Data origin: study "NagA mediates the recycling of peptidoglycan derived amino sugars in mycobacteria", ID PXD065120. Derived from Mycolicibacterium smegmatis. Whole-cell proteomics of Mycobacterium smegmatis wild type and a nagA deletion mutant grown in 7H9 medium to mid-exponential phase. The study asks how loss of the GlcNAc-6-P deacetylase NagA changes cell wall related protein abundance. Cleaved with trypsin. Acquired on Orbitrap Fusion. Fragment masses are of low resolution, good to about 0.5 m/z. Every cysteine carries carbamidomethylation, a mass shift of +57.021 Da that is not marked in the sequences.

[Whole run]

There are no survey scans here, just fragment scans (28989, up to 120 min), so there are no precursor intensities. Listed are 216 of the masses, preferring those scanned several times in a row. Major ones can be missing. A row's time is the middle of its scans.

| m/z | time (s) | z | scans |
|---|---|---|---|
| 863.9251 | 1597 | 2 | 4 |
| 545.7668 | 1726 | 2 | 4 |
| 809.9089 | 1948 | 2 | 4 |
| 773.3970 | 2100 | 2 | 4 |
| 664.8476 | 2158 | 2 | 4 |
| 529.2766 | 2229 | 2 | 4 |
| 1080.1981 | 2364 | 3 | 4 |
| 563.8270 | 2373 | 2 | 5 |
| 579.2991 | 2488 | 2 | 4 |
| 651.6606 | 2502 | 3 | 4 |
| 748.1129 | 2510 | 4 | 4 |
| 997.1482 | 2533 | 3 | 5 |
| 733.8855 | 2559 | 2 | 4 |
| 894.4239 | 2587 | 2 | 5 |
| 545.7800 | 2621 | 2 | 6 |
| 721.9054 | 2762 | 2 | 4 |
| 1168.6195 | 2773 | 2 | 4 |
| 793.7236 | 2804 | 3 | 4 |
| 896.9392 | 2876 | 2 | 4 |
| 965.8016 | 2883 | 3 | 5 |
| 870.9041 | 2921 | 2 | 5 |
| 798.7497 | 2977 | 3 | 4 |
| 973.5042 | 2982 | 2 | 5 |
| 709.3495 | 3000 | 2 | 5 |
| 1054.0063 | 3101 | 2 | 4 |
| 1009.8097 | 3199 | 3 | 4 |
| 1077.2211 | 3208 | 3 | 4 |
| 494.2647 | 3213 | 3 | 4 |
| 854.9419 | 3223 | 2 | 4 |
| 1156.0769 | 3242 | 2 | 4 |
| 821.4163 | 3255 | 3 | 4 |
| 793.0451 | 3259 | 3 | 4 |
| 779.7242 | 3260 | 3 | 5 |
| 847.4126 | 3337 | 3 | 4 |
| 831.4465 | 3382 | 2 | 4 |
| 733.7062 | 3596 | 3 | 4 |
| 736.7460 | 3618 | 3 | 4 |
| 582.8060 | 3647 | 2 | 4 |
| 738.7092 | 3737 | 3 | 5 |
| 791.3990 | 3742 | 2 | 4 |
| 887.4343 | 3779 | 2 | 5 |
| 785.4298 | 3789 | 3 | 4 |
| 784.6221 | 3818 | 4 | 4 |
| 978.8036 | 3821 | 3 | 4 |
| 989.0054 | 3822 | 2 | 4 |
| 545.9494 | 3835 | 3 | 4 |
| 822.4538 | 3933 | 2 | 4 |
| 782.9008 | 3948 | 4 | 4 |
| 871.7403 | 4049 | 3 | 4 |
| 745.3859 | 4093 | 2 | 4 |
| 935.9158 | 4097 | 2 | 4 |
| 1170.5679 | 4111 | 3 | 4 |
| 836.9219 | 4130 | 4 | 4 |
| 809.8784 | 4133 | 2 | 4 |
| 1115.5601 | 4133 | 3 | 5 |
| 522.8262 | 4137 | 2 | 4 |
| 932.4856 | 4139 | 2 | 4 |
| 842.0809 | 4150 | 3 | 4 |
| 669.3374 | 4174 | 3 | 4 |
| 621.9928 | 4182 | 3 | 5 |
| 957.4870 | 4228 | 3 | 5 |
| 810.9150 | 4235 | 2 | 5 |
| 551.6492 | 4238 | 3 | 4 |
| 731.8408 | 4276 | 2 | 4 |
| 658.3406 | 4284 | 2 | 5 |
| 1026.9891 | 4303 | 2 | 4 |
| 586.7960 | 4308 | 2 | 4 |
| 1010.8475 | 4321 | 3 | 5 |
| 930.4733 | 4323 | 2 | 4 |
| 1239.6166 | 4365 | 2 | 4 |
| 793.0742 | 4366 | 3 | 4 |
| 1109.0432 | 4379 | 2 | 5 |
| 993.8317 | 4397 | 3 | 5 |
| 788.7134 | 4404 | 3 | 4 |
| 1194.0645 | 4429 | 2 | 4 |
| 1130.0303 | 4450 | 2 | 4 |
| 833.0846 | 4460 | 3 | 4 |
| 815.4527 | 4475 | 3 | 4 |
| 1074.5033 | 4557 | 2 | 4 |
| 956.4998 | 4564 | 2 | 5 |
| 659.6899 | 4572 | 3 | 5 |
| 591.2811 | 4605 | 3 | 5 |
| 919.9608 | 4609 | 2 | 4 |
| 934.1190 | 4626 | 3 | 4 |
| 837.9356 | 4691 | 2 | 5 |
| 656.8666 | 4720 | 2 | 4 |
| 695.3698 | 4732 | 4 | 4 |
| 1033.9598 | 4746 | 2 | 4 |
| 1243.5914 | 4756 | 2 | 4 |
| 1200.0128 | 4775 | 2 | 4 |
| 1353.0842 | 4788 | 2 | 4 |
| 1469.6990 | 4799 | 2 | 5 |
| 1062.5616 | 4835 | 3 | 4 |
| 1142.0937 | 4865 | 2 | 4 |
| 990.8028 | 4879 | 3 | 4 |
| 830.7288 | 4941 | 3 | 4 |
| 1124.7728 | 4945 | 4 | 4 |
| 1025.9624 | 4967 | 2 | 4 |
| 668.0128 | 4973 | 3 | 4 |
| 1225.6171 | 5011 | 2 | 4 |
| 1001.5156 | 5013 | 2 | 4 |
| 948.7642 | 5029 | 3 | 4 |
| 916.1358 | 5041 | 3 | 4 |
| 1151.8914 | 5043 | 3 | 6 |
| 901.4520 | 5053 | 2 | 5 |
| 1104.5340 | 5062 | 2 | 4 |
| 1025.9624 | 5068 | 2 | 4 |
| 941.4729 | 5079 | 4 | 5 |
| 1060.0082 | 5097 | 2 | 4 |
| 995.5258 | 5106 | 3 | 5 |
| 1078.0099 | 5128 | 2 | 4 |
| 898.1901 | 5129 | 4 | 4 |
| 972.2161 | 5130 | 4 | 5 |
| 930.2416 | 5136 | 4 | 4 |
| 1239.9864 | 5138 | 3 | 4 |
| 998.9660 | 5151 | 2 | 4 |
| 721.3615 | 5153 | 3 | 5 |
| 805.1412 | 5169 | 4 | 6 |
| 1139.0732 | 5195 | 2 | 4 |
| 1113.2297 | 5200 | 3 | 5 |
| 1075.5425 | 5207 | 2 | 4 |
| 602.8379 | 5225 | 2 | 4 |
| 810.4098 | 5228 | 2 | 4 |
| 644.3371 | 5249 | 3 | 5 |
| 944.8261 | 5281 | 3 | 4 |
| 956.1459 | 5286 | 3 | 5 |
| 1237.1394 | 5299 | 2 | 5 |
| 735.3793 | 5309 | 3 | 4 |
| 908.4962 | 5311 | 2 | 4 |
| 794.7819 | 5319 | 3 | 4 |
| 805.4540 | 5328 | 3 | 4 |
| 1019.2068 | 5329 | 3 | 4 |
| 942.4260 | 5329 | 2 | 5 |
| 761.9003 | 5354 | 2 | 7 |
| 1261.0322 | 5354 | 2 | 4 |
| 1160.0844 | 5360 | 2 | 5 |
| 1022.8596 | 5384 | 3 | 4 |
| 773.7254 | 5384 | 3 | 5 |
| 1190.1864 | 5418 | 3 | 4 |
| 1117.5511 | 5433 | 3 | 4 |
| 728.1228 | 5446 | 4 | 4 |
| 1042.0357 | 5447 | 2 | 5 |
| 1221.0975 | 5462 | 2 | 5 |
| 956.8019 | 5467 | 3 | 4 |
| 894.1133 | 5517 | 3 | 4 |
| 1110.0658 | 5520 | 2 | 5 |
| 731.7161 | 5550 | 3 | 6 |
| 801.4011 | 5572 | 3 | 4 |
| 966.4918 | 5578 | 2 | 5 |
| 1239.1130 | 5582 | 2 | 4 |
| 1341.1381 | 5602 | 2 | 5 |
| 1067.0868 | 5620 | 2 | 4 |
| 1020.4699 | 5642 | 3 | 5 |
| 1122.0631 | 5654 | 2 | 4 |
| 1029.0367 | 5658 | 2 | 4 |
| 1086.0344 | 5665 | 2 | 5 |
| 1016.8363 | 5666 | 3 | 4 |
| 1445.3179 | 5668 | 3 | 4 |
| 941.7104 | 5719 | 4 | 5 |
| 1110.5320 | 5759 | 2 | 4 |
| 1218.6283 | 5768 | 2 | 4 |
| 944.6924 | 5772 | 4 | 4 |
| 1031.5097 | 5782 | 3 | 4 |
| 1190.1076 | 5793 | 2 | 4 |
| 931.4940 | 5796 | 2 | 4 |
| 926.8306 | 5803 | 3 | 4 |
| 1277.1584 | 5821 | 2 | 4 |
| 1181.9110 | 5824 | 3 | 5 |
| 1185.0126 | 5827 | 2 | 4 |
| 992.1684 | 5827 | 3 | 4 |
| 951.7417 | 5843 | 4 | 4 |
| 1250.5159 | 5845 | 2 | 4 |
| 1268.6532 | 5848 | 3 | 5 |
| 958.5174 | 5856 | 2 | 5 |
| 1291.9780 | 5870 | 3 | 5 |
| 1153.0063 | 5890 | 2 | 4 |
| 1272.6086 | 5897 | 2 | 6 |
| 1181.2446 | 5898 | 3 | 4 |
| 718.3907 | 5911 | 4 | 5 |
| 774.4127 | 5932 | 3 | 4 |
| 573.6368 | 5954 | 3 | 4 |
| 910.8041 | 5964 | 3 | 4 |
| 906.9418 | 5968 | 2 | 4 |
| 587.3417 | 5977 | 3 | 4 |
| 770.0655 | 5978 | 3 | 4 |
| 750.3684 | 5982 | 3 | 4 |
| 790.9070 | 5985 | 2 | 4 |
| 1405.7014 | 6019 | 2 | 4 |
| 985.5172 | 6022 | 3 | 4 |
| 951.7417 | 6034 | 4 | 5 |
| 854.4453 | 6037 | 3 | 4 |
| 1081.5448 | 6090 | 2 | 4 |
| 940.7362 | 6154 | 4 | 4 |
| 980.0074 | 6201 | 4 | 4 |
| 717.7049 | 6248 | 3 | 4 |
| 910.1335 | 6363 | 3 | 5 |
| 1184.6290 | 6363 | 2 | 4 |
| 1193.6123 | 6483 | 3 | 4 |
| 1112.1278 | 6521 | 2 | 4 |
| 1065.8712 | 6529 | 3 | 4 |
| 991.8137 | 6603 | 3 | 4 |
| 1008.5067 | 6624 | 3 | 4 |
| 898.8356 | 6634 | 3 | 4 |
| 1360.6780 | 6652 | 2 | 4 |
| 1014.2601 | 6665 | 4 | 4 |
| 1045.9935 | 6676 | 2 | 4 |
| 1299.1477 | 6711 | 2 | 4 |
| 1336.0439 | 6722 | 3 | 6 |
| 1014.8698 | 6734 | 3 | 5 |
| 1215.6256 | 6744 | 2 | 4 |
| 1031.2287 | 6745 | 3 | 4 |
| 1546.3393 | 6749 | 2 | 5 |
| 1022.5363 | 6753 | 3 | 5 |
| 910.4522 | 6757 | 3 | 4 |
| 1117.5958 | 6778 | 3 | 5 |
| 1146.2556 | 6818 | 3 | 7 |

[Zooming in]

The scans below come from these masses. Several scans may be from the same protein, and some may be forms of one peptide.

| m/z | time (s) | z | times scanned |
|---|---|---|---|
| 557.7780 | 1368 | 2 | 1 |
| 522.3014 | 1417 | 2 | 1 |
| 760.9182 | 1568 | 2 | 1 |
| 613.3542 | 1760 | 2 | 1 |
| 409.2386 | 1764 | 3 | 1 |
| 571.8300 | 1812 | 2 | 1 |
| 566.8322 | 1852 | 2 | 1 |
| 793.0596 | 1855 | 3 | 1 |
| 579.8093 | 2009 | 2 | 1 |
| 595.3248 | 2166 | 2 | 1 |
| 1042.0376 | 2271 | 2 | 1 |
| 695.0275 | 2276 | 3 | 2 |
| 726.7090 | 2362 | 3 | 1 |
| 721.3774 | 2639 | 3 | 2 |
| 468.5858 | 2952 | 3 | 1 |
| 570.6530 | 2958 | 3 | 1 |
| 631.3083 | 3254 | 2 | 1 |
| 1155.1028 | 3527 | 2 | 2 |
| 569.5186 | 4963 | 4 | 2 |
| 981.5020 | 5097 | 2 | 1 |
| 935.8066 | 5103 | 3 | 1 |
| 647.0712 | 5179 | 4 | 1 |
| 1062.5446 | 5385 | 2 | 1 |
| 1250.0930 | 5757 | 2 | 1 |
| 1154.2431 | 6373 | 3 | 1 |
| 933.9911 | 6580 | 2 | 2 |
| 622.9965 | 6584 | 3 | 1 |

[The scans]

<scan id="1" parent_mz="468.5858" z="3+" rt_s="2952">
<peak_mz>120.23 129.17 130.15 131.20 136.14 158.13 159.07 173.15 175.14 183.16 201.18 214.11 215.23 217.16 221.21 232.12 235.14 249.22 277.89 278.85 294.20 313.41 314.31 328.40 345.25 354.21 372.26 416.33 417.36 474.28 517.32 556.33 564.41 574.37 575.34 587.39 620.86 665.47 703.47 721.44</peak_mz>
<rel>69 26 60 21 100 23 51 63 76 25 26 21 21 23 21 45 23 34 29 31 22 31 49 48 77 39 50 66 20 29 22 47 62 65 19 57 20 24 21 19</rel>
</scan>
Interpreted peaks: 175.14 y1; 345.25 y3; 173.15 y3++; 416.33 y4; 517.32 y5; 574.37 y6; 721.44 y7; 235.14 b2; 372.26 b3; 158.13 y1-NH3; 703.47 y7-H2O; 217.16 b2-H2O; 354.21 b3-H2O; 120.23 imm. F; 417.36 y4 13C; 575.34 y6 13C
Candidates, best first:
1. FSHPLTFGTAGLR - very strong
Source protein: Phosphoglucomutase/phosphomannomutase (MSMEG_1695, A0QT33)

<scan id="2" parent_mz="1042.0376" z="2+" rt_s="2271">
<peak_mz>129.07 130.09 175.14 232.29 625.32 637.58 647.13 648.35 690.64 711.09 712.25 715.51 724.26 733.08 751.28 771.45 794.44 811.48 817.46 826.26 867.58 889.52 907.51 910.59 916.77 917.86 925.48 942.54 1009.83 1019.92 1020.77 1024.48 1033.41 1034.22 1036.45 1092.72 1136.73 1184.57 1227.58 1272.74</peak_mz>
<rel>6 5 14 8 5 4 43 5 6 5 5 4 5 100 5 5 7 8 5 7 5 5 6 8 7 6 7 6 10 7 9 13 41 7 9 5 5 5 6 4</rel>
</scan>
Interpreted peaks: 175.14 y1; 232.29 y2; 811.48 y9; 910.59 y10; 1136.73 y12; 647.13 y13++; 733.08 y15++; 1272.74 b12; 794.44 y9-NH3; 867.58 y18-H2O++; 1033.41 precursor-H2O++
Candidates, best first:
1. YAPTADGDRLIVGGAGHTVGR - strong
Source protein: FAD dependent oxidoreductase (MSMEI_0621, I7FWQ6)

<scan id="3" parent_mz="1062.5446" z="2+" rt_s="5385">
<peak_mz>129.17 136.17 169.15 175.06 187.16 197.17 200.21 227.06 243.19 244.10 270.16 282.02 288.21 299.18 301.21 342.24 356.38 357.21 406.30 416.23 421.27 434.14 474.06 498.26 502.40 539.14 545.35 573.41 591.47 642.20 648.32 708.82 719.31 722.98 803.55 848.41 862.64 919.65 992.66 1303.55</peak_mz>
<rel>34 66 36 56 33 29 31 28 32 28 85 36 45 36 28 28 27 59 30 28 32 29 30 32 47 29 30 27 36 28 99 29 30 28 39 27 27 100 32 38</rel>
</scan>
Interpreted peaks: 434.14 y4; 648.32 y6; 848.41 y8; 919.65 y9; 1303.55 y13; 708.82 y14++; 175.06 b2; 288.21 b3; 474.06 b5; 992.66 b10; 129.17 y1-H2O; 301.21 y3-H2O; 416.23 y4-H2O; 270.16 b3-H2O; 803.55 b8-H2O; 136.17 imm. Y
Candidates, best first:
1. SSLVSYALNGNVATVTLDDGK - very strong
Source protein: Enoyl-CoA hydratase EchA3 (echA3, I7G5A7)

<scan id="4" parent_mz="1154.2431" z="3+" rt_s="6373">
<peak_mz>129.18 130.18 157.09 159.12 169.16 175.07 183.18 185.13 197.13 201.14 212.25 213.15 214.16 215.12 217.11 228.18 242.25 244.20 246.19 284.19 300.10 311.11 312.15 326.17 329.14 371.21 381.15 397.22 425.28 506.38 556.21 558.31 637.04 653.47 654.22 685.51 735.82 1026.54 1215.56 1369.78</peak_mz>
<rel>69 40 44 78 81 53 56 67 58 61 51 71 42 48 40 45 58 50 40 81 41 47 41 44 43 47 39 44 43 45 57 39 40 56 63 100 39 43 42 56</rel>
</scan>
Interpreted peaks: 175.07 y1; 246.19 y2; 506.38 y4; 1026.54 y9; 157.09 y1-H2O; 228.18 y2-H2O; 159.12 imm. W
Candidates, best first:
1. WNPWLLTAHGYAVLMPDPALSTGYGQDFIAR - weak
Source protein: Peptidase S9, prolyl oligopeptidase (MSMEG_4633, A0R158), if the peptide is right

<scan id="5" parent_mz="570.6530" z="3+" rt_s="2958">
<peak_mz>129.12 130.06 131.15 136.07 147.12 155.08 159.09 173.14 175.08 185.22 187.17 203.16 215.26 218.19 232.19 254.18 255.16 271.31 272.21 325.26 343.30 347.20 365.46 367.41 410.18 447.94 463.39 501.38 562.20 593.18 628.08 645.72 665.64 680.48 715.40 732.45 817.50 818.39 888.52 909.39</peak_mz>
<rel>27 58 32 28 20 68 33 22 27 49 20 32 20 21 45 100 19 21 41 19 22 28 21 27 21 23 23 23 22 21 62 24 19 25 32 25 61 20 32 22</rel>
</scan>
Interpreted peaks: 175.08 y1; 232.19 y2; 347.20 y3; 817.50 y7; 888.52 y8; 501.38 y9++; 628.08 y12++; 159.09 b2; 272.21 b3; 343.30 b4; 254.18 b3-H2O; 325.26 b4-H2O; 818.39 y7 13C
Candidates, best first:
1. ASIAIPGVIAPHVHDGR - very strong
Source protein: Patatin (MSMEI_5145, I7GF40)

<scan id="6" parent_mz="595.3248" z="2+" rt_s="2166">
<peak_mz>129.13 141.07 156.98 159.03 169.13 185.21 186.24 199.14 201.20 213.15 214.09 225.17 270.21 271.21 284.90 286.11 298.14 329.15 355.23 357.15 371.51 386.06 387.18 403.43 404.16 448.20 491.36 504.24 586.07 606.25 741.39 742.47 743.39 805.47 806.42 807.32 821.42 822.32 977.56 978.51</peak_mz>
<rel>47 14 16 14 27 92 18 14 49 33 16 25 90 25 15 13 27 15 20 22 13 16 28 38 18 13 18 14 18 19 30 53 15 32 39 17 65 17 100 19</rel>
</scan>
Interpreted peaks: 404.16 y4; 491.36 y5; 606.25 y6; 821.42 y8; 977.56 y10; 213.15 b2; 270.21 b3; 129.13 y1-H2O; 387.18 y4-NH3; 185.21 a2; 822.32 y8 13C; 978.51 y10 13C
Candidates, best first:
1. VLGVSQDSSGLK - very strong
Source protein: FAD dependent oxidoreductase (MSMEI_0621, I7FWQ6)

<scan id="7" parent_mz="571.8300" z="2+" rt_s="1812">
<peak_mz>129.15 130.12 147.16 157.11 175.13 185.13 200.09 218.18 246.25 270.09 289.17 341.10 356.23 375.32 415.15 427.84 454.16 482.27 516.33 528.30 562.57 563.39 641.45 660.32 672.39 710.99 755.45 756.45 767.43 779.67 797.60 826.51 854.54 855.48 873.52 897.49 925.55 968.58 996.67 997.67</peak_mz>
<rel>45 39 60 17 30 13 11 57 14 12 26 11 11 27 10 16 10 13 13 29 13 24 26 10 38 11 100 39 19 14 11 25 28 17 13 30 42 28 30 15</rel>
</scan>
Interpreted peaks: 147.16 y1; 218.18 y2; 289.17 y3; 415.15 b3; 528.30 b4; 641.45 b5; 755.45 b6; 854.54 b7; 427.84 b7++; 925.55 b8; 996.67 b9; 200.09 y2-H2O; 826.51 a7; 129.15 a1 or y1-H2O; 968.58 y9-H2O or a9; 756.45 b6 13C; 855.48 b7 13C; 997.67 b9 13C
Candidates, best first:
1. REELLNVAAK - very strong
Source protein: Transcriptional regulatory protein (Possibly TetR-family) (MSMEI_0116, I7FCH9)

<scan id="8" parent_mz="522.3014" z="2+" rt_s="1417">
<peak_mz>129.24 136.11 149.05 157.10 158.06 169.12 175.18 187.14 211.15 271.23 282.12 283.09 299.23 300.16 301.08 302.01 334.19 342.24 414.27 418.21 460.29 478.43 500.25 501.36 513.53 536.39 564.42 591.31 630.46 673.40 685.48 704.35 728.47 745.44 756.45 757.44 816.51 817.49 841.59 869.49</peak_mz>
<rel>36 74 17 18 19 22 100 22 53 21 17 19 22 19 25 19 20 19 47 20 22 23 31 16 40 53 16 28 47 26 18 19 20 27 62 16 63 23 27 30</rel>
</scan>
Interpreted peaks: 175.18 y1; 460.29 y4; 630.46 y6; 745.44 y7; 816.51 y8; 299.23 b3; 414.27 b4; 685.48 b7; 756.45 b8; 869.49 b9; 157.10 y1-H2O; 158.06 y1-NH3; 342.24 y3-NH3; 211.15 b2-NH3; 282.12 b3-NH3; 271.23 a3 or y2-NH3; 728.47 y7-NH3 or a8; 513.53 precursor-H2O++; 757.44 b8 13C; 817.49 y8 13C
Candidates, best first:
1. ARADAVTAIR - very strong
Source protein: Enoyl-CoA hydratase EchA3 (echA3, I7G5A7)

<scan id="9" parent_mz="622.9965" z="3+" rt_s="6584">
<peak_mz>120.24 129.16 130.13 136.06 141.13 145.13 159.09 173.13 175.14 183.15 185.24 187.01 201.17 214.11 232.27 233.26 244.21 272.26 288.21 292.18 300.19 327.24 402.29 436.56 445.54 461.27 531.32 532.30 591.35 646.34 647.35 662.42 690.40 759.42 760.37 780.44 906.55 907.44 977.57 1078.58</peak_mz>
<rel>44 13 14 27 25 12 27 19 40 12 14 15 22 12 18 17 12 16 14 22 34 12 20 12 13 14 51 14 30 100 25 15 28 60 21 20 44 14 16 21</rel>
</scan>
Interpreted peaks: 175.14 y1; 288.21 y2; 402.29 y3; 531.32 y4; 646.34 y5; 759.42 y6; 906.55 y7; 977.57 y8; 1078.58 y9; 300.19 b2; 232.27 b3++; 591.35 b4; 690.40 b5; 272.26 a2; 662.42 a5; 120.24 imm. F; 136.06 imm. Y; 159.09 imm. W; 532.30 y4 13C; 647.35 y5 13C; 760.37 y6 13C; 907.44 y7 13C
Candidates, best first:
1. LWYQVVTAFLDENLR - very strong
Source protein: Peptidase S9, prolyl oligopeptidase (MSMEG_4633, A0R158)

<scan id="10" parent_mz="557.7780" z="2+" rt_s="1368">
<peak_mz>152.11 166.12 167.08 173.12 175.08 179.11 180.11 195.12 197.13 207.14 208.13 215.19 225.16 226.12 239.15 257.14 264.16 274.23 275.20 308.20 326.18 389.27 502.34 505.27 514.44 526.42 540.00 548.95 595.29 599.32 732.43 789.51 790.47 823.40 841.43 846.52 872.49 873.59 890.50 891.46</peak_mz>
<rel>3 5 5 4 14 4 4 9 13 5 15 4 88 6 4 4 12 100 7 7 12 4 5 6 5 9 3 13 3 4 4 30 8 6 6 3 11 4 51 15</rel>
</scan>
Interpreted peaks: 175.08 y1; 274.23 y2; 389.27 y3; 502.34 y4; 732.43 y6; 789.51 y7; 890.50 y8; 514.44 y9++; 225.16 b2; 326.18 b3; 841.43 b8; 257.14 y2-NH3; 872.49 y8-H2O; 207.14 b2-H2O; 208.13 b2-NH3; 308.20 b3-H2O; 595.29 b6-H2O; 823.40 b8-H2O; 197.13 a2; 548.95 precursor-H2O++; 790.47 y7 13C; 873.59 y8-H2O 13C; 891.46 y8 13C
Candidates, best first:
1. SHTGTELDVR - very strong
Source protein: FAD dependent oxidoreductase (MSMEI_0621, I7FWQ6)

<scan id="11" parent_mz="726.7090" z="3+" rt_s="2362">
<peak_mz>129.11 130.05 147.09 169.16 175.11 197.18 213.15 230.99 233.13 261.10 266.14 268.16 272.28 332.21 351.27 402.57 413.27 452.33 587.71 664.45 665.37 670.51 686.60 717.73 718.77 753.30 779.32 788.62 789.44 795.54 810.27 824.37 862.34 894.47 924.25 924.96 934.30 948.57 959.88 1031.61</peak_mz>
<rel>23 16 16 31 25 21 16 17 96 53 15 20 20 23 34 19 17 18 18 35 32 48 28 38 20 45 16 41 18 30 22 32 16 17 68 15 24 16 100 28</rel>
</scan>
Interpreted peaks: 147.09 y1; 351.27 y3; 452.33 y4; 795.54 y7; 894.47 y8; 1031.61 y9; 717.73 y13++; 753.30 y14++; 788.62 y15++; 824.37 y16++; 587.71 y17+++; 924.25 y18++; 959.88 y19++; 261.10 b2; 332.21 b3; 129.11 y1-H2O; 934.30 b19-H2O++; 233.13 a2
Candidates, best first:
1. M[Oxidation]LASIAAAHGAHHVETLTGFK - very strong
Source protein: Phosphoglucomutase/phosphomannomutase (MSMEG_1695, A0QT33)

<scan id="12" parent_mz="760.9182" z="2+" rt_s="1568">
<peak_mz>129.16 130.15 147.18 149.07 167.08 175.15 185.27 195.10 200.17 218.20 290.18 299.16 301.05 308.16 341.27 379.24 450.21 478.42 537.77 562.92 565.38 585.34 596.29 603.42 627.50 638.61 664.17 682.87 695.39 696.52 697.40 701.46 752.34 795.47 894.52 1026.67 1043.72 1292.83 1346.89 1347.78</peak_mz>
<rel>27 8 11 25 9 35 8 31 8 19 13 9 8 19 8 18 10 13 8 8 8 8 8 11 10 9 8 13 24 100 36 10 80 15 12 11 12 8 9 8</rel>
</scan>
Interpreted peaks: 175.15 y1; 627.50 y6; 1043.72 y10; 664.17 y13++; 195.10 b2; 308.16 b3; 379.24 b4; 478.42 b5; 565.38 b6; 795.47 b8; 894.52 b9; 596.29 b13++; 1346.89 b14; 1026.67 y10-NH3; 562.92 y11-H2O++; 290.18 b3-H2O; 167.08 a2; 450.21 a5; 752.34 precursor-H2O++; 1347.78 b14 13C
Candidates, best first:
1. HGIAVSTEVPAAGRR - very strong
Source protein: FAD-dependent oxidoreductase 2 FAD binding domain-containing protein (MSMEG_2197, A0QUG2)

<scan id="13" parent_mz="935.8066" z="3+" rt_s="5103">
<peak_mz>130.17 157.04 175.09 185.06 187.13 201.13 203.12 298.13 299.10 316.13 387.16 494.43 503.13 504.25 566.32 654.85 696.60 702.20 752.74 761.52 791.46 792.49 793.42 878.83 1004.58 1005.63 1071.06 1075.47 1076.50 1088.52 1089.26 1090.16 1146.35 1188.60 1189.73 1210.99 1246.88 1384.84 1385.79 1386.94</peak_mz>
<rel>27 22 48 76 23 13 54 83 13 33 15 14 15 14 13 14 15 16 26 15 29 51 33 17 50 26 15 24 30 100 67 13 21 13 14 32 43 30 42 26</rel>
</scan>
Interpreted peaks: 175.09 y1; 494.43 y4; 792.49 y8; 1004.58 y10; 1075.47 y11; 1188.60 y12; 1384.84 y14; 761.52 y15++; 1088.52 y21++; 203.12 b2; 316.13 b3; 387.16 b4; 157.04 y1-H2O; 185.06 b2-H2O; 298.13 b3-H2O; 793.42 y8 13C; 1005.63 y10 13C
Candidates, best first:
1. TTIAEDPQADLEHPVIAPDGGALAFTR - strong
Source protein: Peptidase S9, prolyl oligopeptidase (MSMEG_4633, A0R158)

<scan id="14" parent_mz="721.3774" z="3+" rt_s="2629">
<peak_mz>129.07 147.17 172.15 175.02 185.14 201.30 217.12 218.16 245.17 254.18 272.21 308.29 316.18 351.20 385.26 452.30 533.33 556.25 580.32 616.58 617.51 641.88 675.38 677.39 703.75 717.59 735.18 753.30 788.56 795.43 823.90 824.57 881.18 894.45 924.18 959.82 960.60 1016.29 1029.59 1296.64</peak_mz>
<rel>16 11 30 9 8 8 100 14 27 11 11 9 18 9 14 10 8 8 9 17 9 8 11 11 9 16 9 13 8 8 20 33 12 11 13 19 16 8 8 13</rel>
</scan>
Compared with scan 11, the neutral mass is about 15.99 Da lighter. Shared peaks include that scan's y7, y8, y13++, y14++, y15++, y16++, y18++ and y19++. Moved by the same mass: that scan's b2 to 245.17, b3 to 316.18.
Interpreted peaks: 147.17 y1; 351.20 y3; 452.30 y4; 795.43 y7; 894.45 y8; 1296.64 y12; 717.59 y13++; 753.30 y14++; 788.56 y15++; 823.90 y16++; 924.18 y18++; 616.58 y18+++; 959.82 y19++; 1016.29 y20++; 245.17 b2; 316.18 b3; 533.33 b16+++; 129.07 y1-H2O; 385.26 b4-H2O; 675.38 b14-H2O++; 217.12 a2
Candidates, best first:
1. MLASIAAAHGAHHVETLTGFK - very strong
Source protein: Phosphoglucomutase/phosphomannomutase (MSMEG_1695, A0QT33)

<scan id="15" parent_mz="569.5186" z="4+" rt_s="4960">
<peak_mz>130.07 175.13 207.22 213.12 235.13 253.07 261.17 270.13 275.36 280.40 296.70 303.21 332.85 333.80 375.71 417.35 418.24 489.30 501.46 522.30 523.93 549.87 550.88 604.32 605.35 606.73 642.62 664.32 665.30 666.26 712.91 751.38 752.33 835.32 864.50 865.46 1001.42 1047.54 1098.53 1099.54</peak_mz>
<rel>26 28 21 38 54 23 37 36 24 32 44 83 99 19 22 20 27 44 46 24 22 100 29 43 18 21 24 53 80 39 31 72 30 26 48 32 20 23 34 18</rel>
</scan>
Interpreted peaks: 175.13 y1; 303.21 y3; 418.24 y4; 489.30 y5; 604.32 y6; 751.38 y7; 864.50 y8; 1001.42 y9; 501.46 y9++; 1098.53 y10; 549.87 y10++; 606.73 y11++; 665.30 b5-NH3; 835.32 b7-NH3; 1047.54 b9-NH3; 523.93 b9-H2O++; 664.32 y12++ or b5-H2O; 605.35 y6 13C; 666.26 b5-NH3 13C; 752.33 y7 13C; 865.46 y8 13C; 1099.54 y10 13C
Candidates, best first:
1. QWDHDLGPDLPHLFDADGAR - very strong
Source protein: Peptidase S9, prolyl oligopeptidase (MSMEG_4633, A0R158)

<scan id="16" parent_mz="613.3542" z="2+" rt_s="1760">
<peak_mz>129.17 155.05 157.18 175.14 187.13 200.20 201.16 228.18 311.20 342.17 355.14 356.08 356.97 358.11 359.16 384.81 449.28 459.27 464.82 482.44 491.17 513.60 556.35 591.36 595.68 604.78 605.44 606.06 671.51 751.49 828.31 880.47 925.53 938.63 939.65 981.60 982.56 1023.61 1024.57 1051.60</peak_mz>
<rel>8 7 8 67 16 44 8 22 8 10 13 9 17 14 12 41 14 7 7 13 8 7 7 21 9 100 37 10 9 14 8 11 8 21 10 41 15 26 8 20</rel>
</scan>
Interpreted peaks: 175.14 y1; 449.28 y8++; 556.35 y10++; 228.18 b2; 938.63 b9; 1051.60 b10; 157.18 y1-H2O; 342.17 y3-NH3; 880.47 y8-NH3; 981.60 y9-NH3; 311.20 b3-H2O; 200.20 a2; 1023.61 a10; 384.81 y7++ or b7++; 751.49 y7-NH3 or b7-NH3; 604.78 precursor-H2O++; 939.65 b9 13C; 982.56 y9-NH3 13C
Candidates, best first:
1. NLTERPGVALR - very strong
Source protein: Peptidase S9, prolyl oligopeptidase (MSMEG_4633, A0R158)

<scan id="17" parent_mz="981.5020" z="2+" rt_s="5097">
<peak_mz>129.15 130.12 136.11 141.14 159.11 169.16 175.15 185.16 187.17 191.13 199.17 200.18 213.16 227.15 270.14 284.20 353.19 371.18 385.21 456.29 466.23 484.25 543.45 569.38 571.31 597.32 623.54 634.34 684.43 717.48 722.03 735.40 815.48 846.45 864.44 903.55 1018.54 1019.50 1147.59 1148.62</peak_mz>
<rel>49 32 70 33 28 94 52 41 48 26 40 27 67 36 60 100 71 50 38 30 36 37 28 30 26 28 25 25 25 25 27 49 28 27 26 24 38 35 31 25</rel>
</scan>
Interpreted peaks: 187.17 y2; 284.20 y3; 385.21 y4; 864.44 y9; 1018.54 y11; 1147.59 y12; 815.48 b8; 169.16 y2-H2O; 846.45 y9-H2O; 571.31 b6-H2O; 684.43 b7-H2O; 191.13 a2; 1148.62 y12 13C
Candidates, best first:
1. FAPDGTLLEGPATHGLTPAP - strong
Source protein: FAD dependent oxidoreductase (MSMEI_0621, I7FWQ6)

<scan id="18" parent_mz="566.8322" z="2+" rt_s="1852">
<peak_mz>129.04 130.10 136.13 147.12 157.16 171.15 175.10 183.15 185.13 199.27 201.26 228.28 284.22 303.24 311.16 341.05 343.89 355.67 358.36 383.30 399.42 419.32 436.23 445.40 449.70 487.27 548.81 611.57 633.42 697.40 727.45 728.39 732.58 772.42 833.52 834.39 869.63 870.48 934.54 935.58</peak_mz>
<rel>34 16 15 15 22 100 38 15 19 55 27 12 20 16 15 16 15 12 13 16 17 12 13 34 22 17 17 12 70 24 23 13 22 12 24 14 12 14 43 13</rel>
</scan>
Interpreted peaks: 147.12 y1; 445.40 y4; 633.42 y6; 732.58 y7; 833.52 y8; 934.54 y9; 199.27 b2; 129.04 y1-H2O; 383.30 b4-H2O; 171.15 a2; 834.39 y8 13C; 935.58 y9 13C
Candidates, best first:
1. VVTTVSTLNAK - very strong
Source protein: Peptidase S9, prolyl oligopeptidase (MSMEG_4633, A0R158)

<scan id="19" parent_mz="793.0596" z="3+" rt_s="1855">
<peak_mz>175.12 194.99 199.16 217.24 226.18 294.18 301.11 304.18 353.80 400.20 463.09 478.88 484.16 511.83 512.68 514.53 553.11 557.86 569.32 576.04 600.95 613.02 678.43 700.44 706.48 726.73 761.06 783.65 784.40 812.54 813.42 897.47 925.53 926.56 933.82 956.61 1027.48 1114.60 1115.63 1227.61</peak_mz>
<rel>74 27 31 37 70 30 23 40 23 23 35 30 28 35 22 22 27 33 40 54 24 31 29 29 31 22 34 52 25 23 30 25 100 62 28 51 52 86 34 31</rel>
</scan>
Interpreted peaks: 175.12 y1; 706.48 y6; 353.80 y6++; 956.61 y8; 478.88 y8++; 1027.48 y9; 514.53 y9++; 1114.60 y10; 557.86 y10++; 1227.61 y11; 678.43 y12++; 783.65 y14++; 812.54 b8; 925.53 b9; 463.09 b9++; 511.83 b10++; 576.04 b11++; 484.16 a5; 897.47 a9; 569.32 y5 or b6; 726.73 y13++ or y20+++; 933.82 y17++ or b18++; 926.56 b9 13C; 1115.63 y10 13C
Candidates, best first:
1. LSSSHGENLPQISAYSHGHTVR - very strong
Source protein: Conserved exported protein (MSMEI_5543, I7FSZ7)

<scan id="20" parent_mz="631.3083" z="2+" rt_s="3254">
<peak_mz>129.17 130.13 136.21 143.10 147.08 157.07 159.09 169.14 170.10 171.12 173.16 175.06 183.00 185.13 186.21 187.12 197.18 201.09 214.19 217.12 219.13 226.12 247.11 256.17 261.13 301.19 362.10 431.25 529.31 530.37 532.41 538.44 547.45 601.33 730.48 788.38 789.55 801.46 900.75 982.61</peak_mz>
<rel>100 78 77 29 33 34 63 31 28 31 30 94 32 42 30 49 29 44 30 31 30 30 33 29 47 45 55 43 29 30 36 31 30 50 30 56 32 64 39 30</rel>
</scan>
Interpreted peaks: 147.08 y1; 261.13 y2; 431.25 y4; 530.37 y5; 601.33 y6; 301.19 y6++; 730.48 y7; 801.46 y8; 247.11 b2; 362.10 b3; 129.17 y1-H2O; 219.13 a2
Candidates, best first:
1. MDDVAEAVGLNK - very strong
Source protein: Transcriptional regulatory protein (Possibly TetR-family) (MSMEI_0116, I7FCH9)

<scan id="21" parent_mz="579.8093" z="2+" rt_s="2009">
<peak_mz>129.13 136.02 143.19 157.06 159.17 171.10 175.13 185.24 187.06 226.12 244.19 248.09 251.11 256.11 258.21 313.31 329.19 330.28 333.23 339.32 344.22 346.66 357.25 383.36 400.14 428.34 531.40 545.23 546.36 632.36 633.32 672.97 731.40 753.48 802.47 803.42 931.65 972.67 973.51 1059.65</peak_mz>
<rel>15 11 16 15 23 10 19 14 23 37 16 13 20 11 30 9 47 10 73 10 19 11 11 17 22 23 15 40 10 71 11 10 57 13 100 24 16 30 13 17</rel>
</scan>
Interpreted peaks: 175.13 y1; 333.23 y3; 545.23 y5; 632.36 y6; 731.40 y7; 802.47 y8; 972.67 y10; 1059.65 y11; 187.06 b2; 244.19 b3; 357.25 b4; 428.34 b5; 258.21 y2-H2O; 226.12 b3-H2O; 339.32 b4-H2O; 159.17 a2; 329.19 a4; 546.36 y5 13C; 633.32 y6 13C; 803.42 y8 13C; 973.51 y10 13C
Candidates, best first:
1. VSGLAVSPDGTR - very strong
Source protein: Peptidase S9, prolyl oligopeptidase (MSMEG_4633, A0R158)

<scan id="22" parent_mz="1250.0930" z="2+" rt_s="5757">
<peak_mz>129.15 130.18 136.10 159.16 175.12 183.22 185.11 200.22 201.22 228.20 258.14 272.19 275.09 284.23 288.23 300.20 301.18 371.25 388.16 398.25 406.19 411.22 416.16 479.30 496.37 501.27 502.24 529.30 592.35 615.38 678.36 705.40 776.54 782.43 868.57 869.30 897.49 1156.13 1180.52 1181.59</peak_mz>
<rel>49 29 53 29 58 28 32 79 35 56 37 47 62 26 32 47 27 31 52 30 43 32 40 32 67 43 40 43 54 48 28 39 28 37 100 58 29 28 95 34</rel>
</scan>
Interpreted peaks: 175.12 y1; 496.37 y4; 782.43 y7; 897.49 y8; 1180.52 y11; 300.20 b2; 592.35 b4; 705.40 b5; 272.19 a2; 136.10 imm. Y; 159.16 imm. W; 1181.59 y11 13C
Candidates, best first:
1. LWYELLTESALPADDNGDSPHR - strong
Source protein: Peptidase S9, prolyl oligopeptidase (MSMEG_4633, A0R158)

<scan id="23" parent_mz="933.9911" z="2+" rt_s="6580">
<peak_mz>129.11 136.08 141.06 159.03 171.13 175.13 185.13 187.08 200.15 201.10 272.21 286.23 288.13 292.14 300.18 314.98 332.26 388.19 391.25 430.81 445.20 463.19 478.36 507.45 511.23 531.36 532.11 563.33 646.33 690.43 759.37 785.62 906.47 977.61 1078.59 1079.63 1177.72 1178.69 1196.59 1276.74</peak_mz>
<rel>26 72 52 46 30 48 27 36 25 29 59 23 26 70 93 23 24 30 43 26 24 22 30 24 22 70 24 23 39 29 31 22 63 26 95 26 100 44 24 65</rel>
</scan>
The same neutral mass as scan 9, at another charge and at about the same time. The peaks in common include scan 9's y1, y2, y4, y5, y6, y7, y8 and y9.
Interpreted peaks: 175.13 y1; 288.13 y2; 531.36 y4; 646.33 y5; 759.37 y6; 906.47 y7; 977.61 y8; 1078.59 y9; 1177.72 y10; 1276.74 y11; 300.18 b2; 463.19 b3; 690.43 b5; 445.20 b3-H2O; 272.21 a2; 563.33 a4; 136.08 imm. Y; 159.03 imm. W; 1079.63 y9 13C; 1178.69 y10 13C
Candidates, best first:
1. LWYQVVTAFLDENLR - very strong
Source protein: Peptidase S9, prolyl oligopeptidase (MSMEG_4633, A0R158)

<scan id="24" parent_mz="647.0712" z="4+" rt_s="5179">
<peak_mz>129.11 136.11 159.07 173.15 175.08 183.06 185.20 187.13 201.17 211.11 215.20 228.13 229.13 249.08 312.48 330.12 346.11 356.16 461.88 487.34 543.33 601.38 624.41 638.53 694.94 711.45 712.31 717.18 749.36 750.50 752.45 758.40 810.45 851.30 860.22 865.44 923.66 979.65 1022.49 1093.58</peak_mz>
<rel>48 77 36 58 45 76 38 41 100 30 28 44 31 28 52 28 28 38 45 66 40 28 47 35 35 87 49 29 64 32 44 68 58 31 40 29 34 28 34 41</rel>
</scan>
Interpreted peaks: 175.08 y1; 487.34 y5; 624.41 y6; 711.45 y7; 810.45 y8; 923.66 y9; 1022.49 y10; 694.94 y19+++; 228.13 b2; 211.11 b2-NH3; 601.38 b5-H2O; 136.11 imm. Y; 712.31 y7 13C
Candidates, best first:
1. LNYLDDHDFDSDIVLVSHGAAIR - strong
Source protein: Phosphoglycerate mutase (MSMEI_6249, I7FMX3)

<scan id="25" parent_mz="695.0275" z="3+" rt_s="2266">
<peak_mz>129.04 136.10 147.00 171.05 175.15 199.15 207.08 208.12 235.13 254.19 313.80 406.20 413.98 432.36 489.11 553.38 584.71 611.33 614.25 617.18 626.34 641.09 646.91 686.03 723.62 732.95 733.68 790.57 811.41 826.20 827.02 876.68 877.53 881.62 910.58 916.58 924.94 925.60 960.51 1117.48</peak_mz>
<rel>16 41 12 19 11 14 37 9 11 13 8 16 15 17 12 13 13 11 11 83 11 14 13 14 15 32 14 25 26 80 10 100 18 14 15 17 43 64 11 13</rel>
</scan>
The same neutral mass as scan 2, in a different charge state and at about the same time. The peaks in common include that scan's y1, y9, y10, y13++ and y15++.
Interpreted peaks: 175.15 y1; 432.36 y4; 626.34 y6; 313.80 y6++; 811.41 y9; 406.20 y9++; 910.58 y10; 646.91 y13++; 732.95 y15++; 489.11 y15+++; 790.57 y16++; 826.20 y17++; 876.68 y18++; 924.94 y19++; 617.18 y19+++; 960.51 y20++; 641.09 y20+++; 235.13 b2; 207.08 a2; 136.10 imm. Y
Candidates, best first:
1. YAPTADGDRLIVGGAGHTVGR - very strong
Source protein: FAD dependent oxidoreductase (MSMEI_0621, I7FWQ6)

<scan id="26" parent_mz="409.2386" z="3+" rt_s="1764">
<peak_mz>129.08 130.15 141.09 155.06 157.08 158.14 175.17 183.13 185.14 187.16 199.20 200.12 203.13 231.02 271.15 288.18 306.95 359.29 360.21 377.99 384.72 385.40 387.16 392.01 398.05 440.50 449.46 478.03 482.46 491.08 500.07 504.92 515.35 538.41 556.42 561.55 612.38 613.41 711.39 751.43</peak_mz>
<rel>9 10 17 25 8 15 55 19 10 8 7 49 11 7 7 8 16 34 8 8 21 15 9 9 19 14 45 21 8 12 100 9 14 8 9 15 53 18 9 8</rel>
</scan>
The same neutral mass as scan 16, in a different charge state and at about the same time. Shared peaks include that scan's y1, y8++ and y10++.
Interpreted peaks: 175.17 y1; 288.18 y2; 359.29 y3; 515.35 y5; 612.38 y6; 306.95 y6++; 449.46 y8++; 500.07 y9++; 556.42 y10++; 711.39 b6; 157.08 y1-H2O; 158.14 y1-NH3; 271.15 y2-NH3; 200.12 a2; 384.72 y7++ or b7++; 360.21 y3 13C; 613.41 y6 13C
Candidates, best first:
1. NLTERPGVALR - very strong
Source protein: Peptidase S9, prolyl oligopeptidase (MSMEG_4633, A0R158)

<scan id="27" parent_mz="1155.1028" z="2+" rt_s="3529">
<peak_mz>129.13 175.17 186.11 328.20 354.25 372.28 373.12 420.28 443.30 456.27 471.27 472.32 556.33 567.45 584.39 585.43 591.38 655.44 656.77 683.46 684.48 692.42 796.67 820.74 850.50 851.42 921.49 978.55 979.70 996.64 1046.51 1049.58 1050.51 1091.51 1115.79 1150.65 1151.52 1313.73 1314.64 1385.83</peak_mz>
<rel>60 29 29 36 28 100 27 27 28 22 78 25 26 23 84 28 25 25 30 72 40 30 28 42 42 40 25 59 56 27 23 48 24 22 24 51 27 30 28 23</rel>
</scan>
Interpreted peaks: 420.28 y4; 591.38 y6; 692.42 y7; 850.50 y9; 921.49 y10; 978.55 y11; 1049.58 y12; 1150.65 y13; 1313.73 y14; 1091.51 y22++; 129.13 b2; 372.28 b4; 471.27 b5; 584.39 b6; 683.46 b7; 796.67 b8; 996.64 b10; 1046.51 b22++; 354.25 b4-H2O; 567.45 b6-NH3; 443.30 a5; 556.33 a6; 655.44 a7; 373.12 b4 13C; 472.32 b5 13C; 585.43 b6 13C; 684.48 b7 13C; 1050.51 y12 13C; 1151.52 y13 13C; 1314.64 y14 13C
Candidates, best first:
1. AGKDVLVLEAYTAGAGTTGNTTAK - very strong
Source protein: FAD dependent oxidoreductase (MSMEI_0621, I7FWQ6)

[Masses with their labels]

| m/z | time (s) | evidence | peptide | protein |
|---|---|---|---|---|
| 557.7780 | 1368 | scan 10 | SHTGTELDVR | FAD dependent oxidoreductase (I7FWQ6) |
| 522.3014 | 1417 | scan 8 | ARADAVTAIR | echA3 |
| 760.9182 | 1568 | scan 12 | HGIAVSTEVPAAGRR | FAD-dependent oxidoreductase 2 FAD binding domain-containing protein (A0QUG2) |
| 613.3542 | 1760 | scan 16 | NLTERPGVALR | Peptidase S9, prolyl oligopeptidase (A0R158) |
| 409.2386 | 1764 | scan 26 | NLTERPGVALR | Peptidase S9, prolyl oligopeptidase (A0R158) |
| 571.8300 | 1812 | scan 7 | REELLNVAAK | Transcriptional regulatory protein (Possibly TetR-family) (I7FCH9) |
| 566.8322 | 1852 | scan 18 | VVTTVSTLNAK | Peptidase S9, prolyl oligopeptidase (A0R158) |
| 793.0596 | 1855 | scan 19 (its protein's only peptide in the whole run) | LSSSHGENLPQISAYSHGHTVR | Conserved exported protein (I7FSZ7) (rests on one peptide) |
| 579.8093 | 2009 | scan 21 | VSGLAVSPDGTR | Peptidase S9, prolyl oligopeptidase (A0R158) |
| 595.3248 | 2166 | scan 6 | VLGVSQDSSGLK | FAD dependent oxidoreductase (I7FWQ6) |
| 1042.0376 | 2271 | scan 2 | YAPTADGDRLIVGGAGHTVGR | FAD dependent oxidoreductase (I7FWQ6) |
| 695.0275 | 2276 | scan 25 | YAPTADGDRLIVGGAGHTVGR | FAD dependent oxidoreductase (I7FWQ6) |
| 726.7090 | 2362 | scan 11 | M[Oxidation]LASIAAAHGAHHVETLTGFK | Phosphoglucomutase/phosphomannomutase (A0QT33) |
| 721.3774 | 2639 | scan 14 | MLASIAAAHGAHHVETLTGFK | Phosphoglucomutase/phosphomannomutase (A0QT33) |
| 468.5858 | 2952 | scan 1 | FSHPLTFGTAGLR | Phosphoglucomutase/phosphomannomutase (A0QT33) |
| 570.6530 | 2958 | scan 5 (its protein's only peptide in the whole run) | ASIAIPGVIAPHVHDGR | Patatin (I7GF40) (rests on one peptide) |
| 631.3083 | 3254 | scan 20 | MDDVAEAVGLNK | Transcriptional regulatory protein (Possibly TetR-family) (I7FCH9) |
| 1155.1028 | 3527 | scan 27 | AGKDVLVLEAYTAGAGTTGNTTAK | FAD dependent oxidoreductase (I7FWQ6) |
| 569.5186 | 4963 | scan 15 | QWDHDLGPDLPHLFDADGAR | Peptidase S9, prolyl oligopeptidase (A0R158) |
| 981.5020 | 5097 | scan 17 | FAPDGTLLEGPATHGLTPAP | FAD dependent oxidoreductase (I7FWQ6) |
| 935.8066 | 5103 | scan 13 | TTIAEDPQADLEHPVIAPDGGALAFTR | Peptidase S9, prolyl oligopeptidase (A0R158) |
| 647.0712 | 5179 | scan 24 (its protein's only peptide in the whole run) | LNYLDDHDFDSDIVLVSHGAAIR | Phosphoglycerate mutase (I7FMX3) (rests on one peptide) |
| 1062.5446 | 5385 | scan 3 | SSLVSYALNGNVATVTLDDGK | echA3 |
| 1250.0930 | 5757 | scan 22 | LWYELLTESALPADDNGDSPHR | Peptidase S9, prolyl oligopeptidase (A0R158) |
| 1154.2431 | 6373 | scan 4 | WNPWLLTAHGYAVLMPDPALSTGYGQDFIAR (uncertain) | Peptidase S9, prolyl oligopeptidase (A0R158), if the peptide is right |
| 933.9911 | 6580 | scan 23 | LWYQVVTAFLDENLR | Peptidase S9, prolyl oligopeptidase (A0R158) |
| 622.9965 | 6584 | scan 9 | LWYQVVTAFLDENLR | Peptidase S9, prolyl oligopeptidase (A0R158) |

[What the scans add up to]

- Scans 1, 11 and 14: 2 peptides of Phosphoglucomutase/phosphomannomutase (MSMEG_1695, A0QT33). These scans cover residues 36-48 and 341-361 of its 538 residues.
- Scans 2, 6, 10, 17, 25 and 27: 5 peptides of FAD dependent oxidoreductase (MSMEI_0621, I7FWQ6). These scans cover residues 65-88, 219-230, 235-244, 299-319 and 503-522 of its 522 residues.
- Scans 3 and 8: 2 peptides of Enoyl-CoA hydratase EchA3 (echA3, I7G5A7). These scans cover residues 2-22 and 214-223 of its 235 residues.
- Scans 7 and 20: 2 peptides of Transcriptional regulatory protein (Possibly TetR-family) (MSMEI_0116, I7FCH9). These scans cover residues 12-21 and 33-44 of its 219 residues.
- Scans 9, 13, 15, 16, 18, 21, 22, 23 and 26: 7 peptides of Peptidase S9, prolyl oligopeptidase (MSMEG_4633, A0R158). These scans cover residues 18-40, 170-200, 241-267, 598-619 and 638-652 of its 663 residues. Scan 4 may belong here too.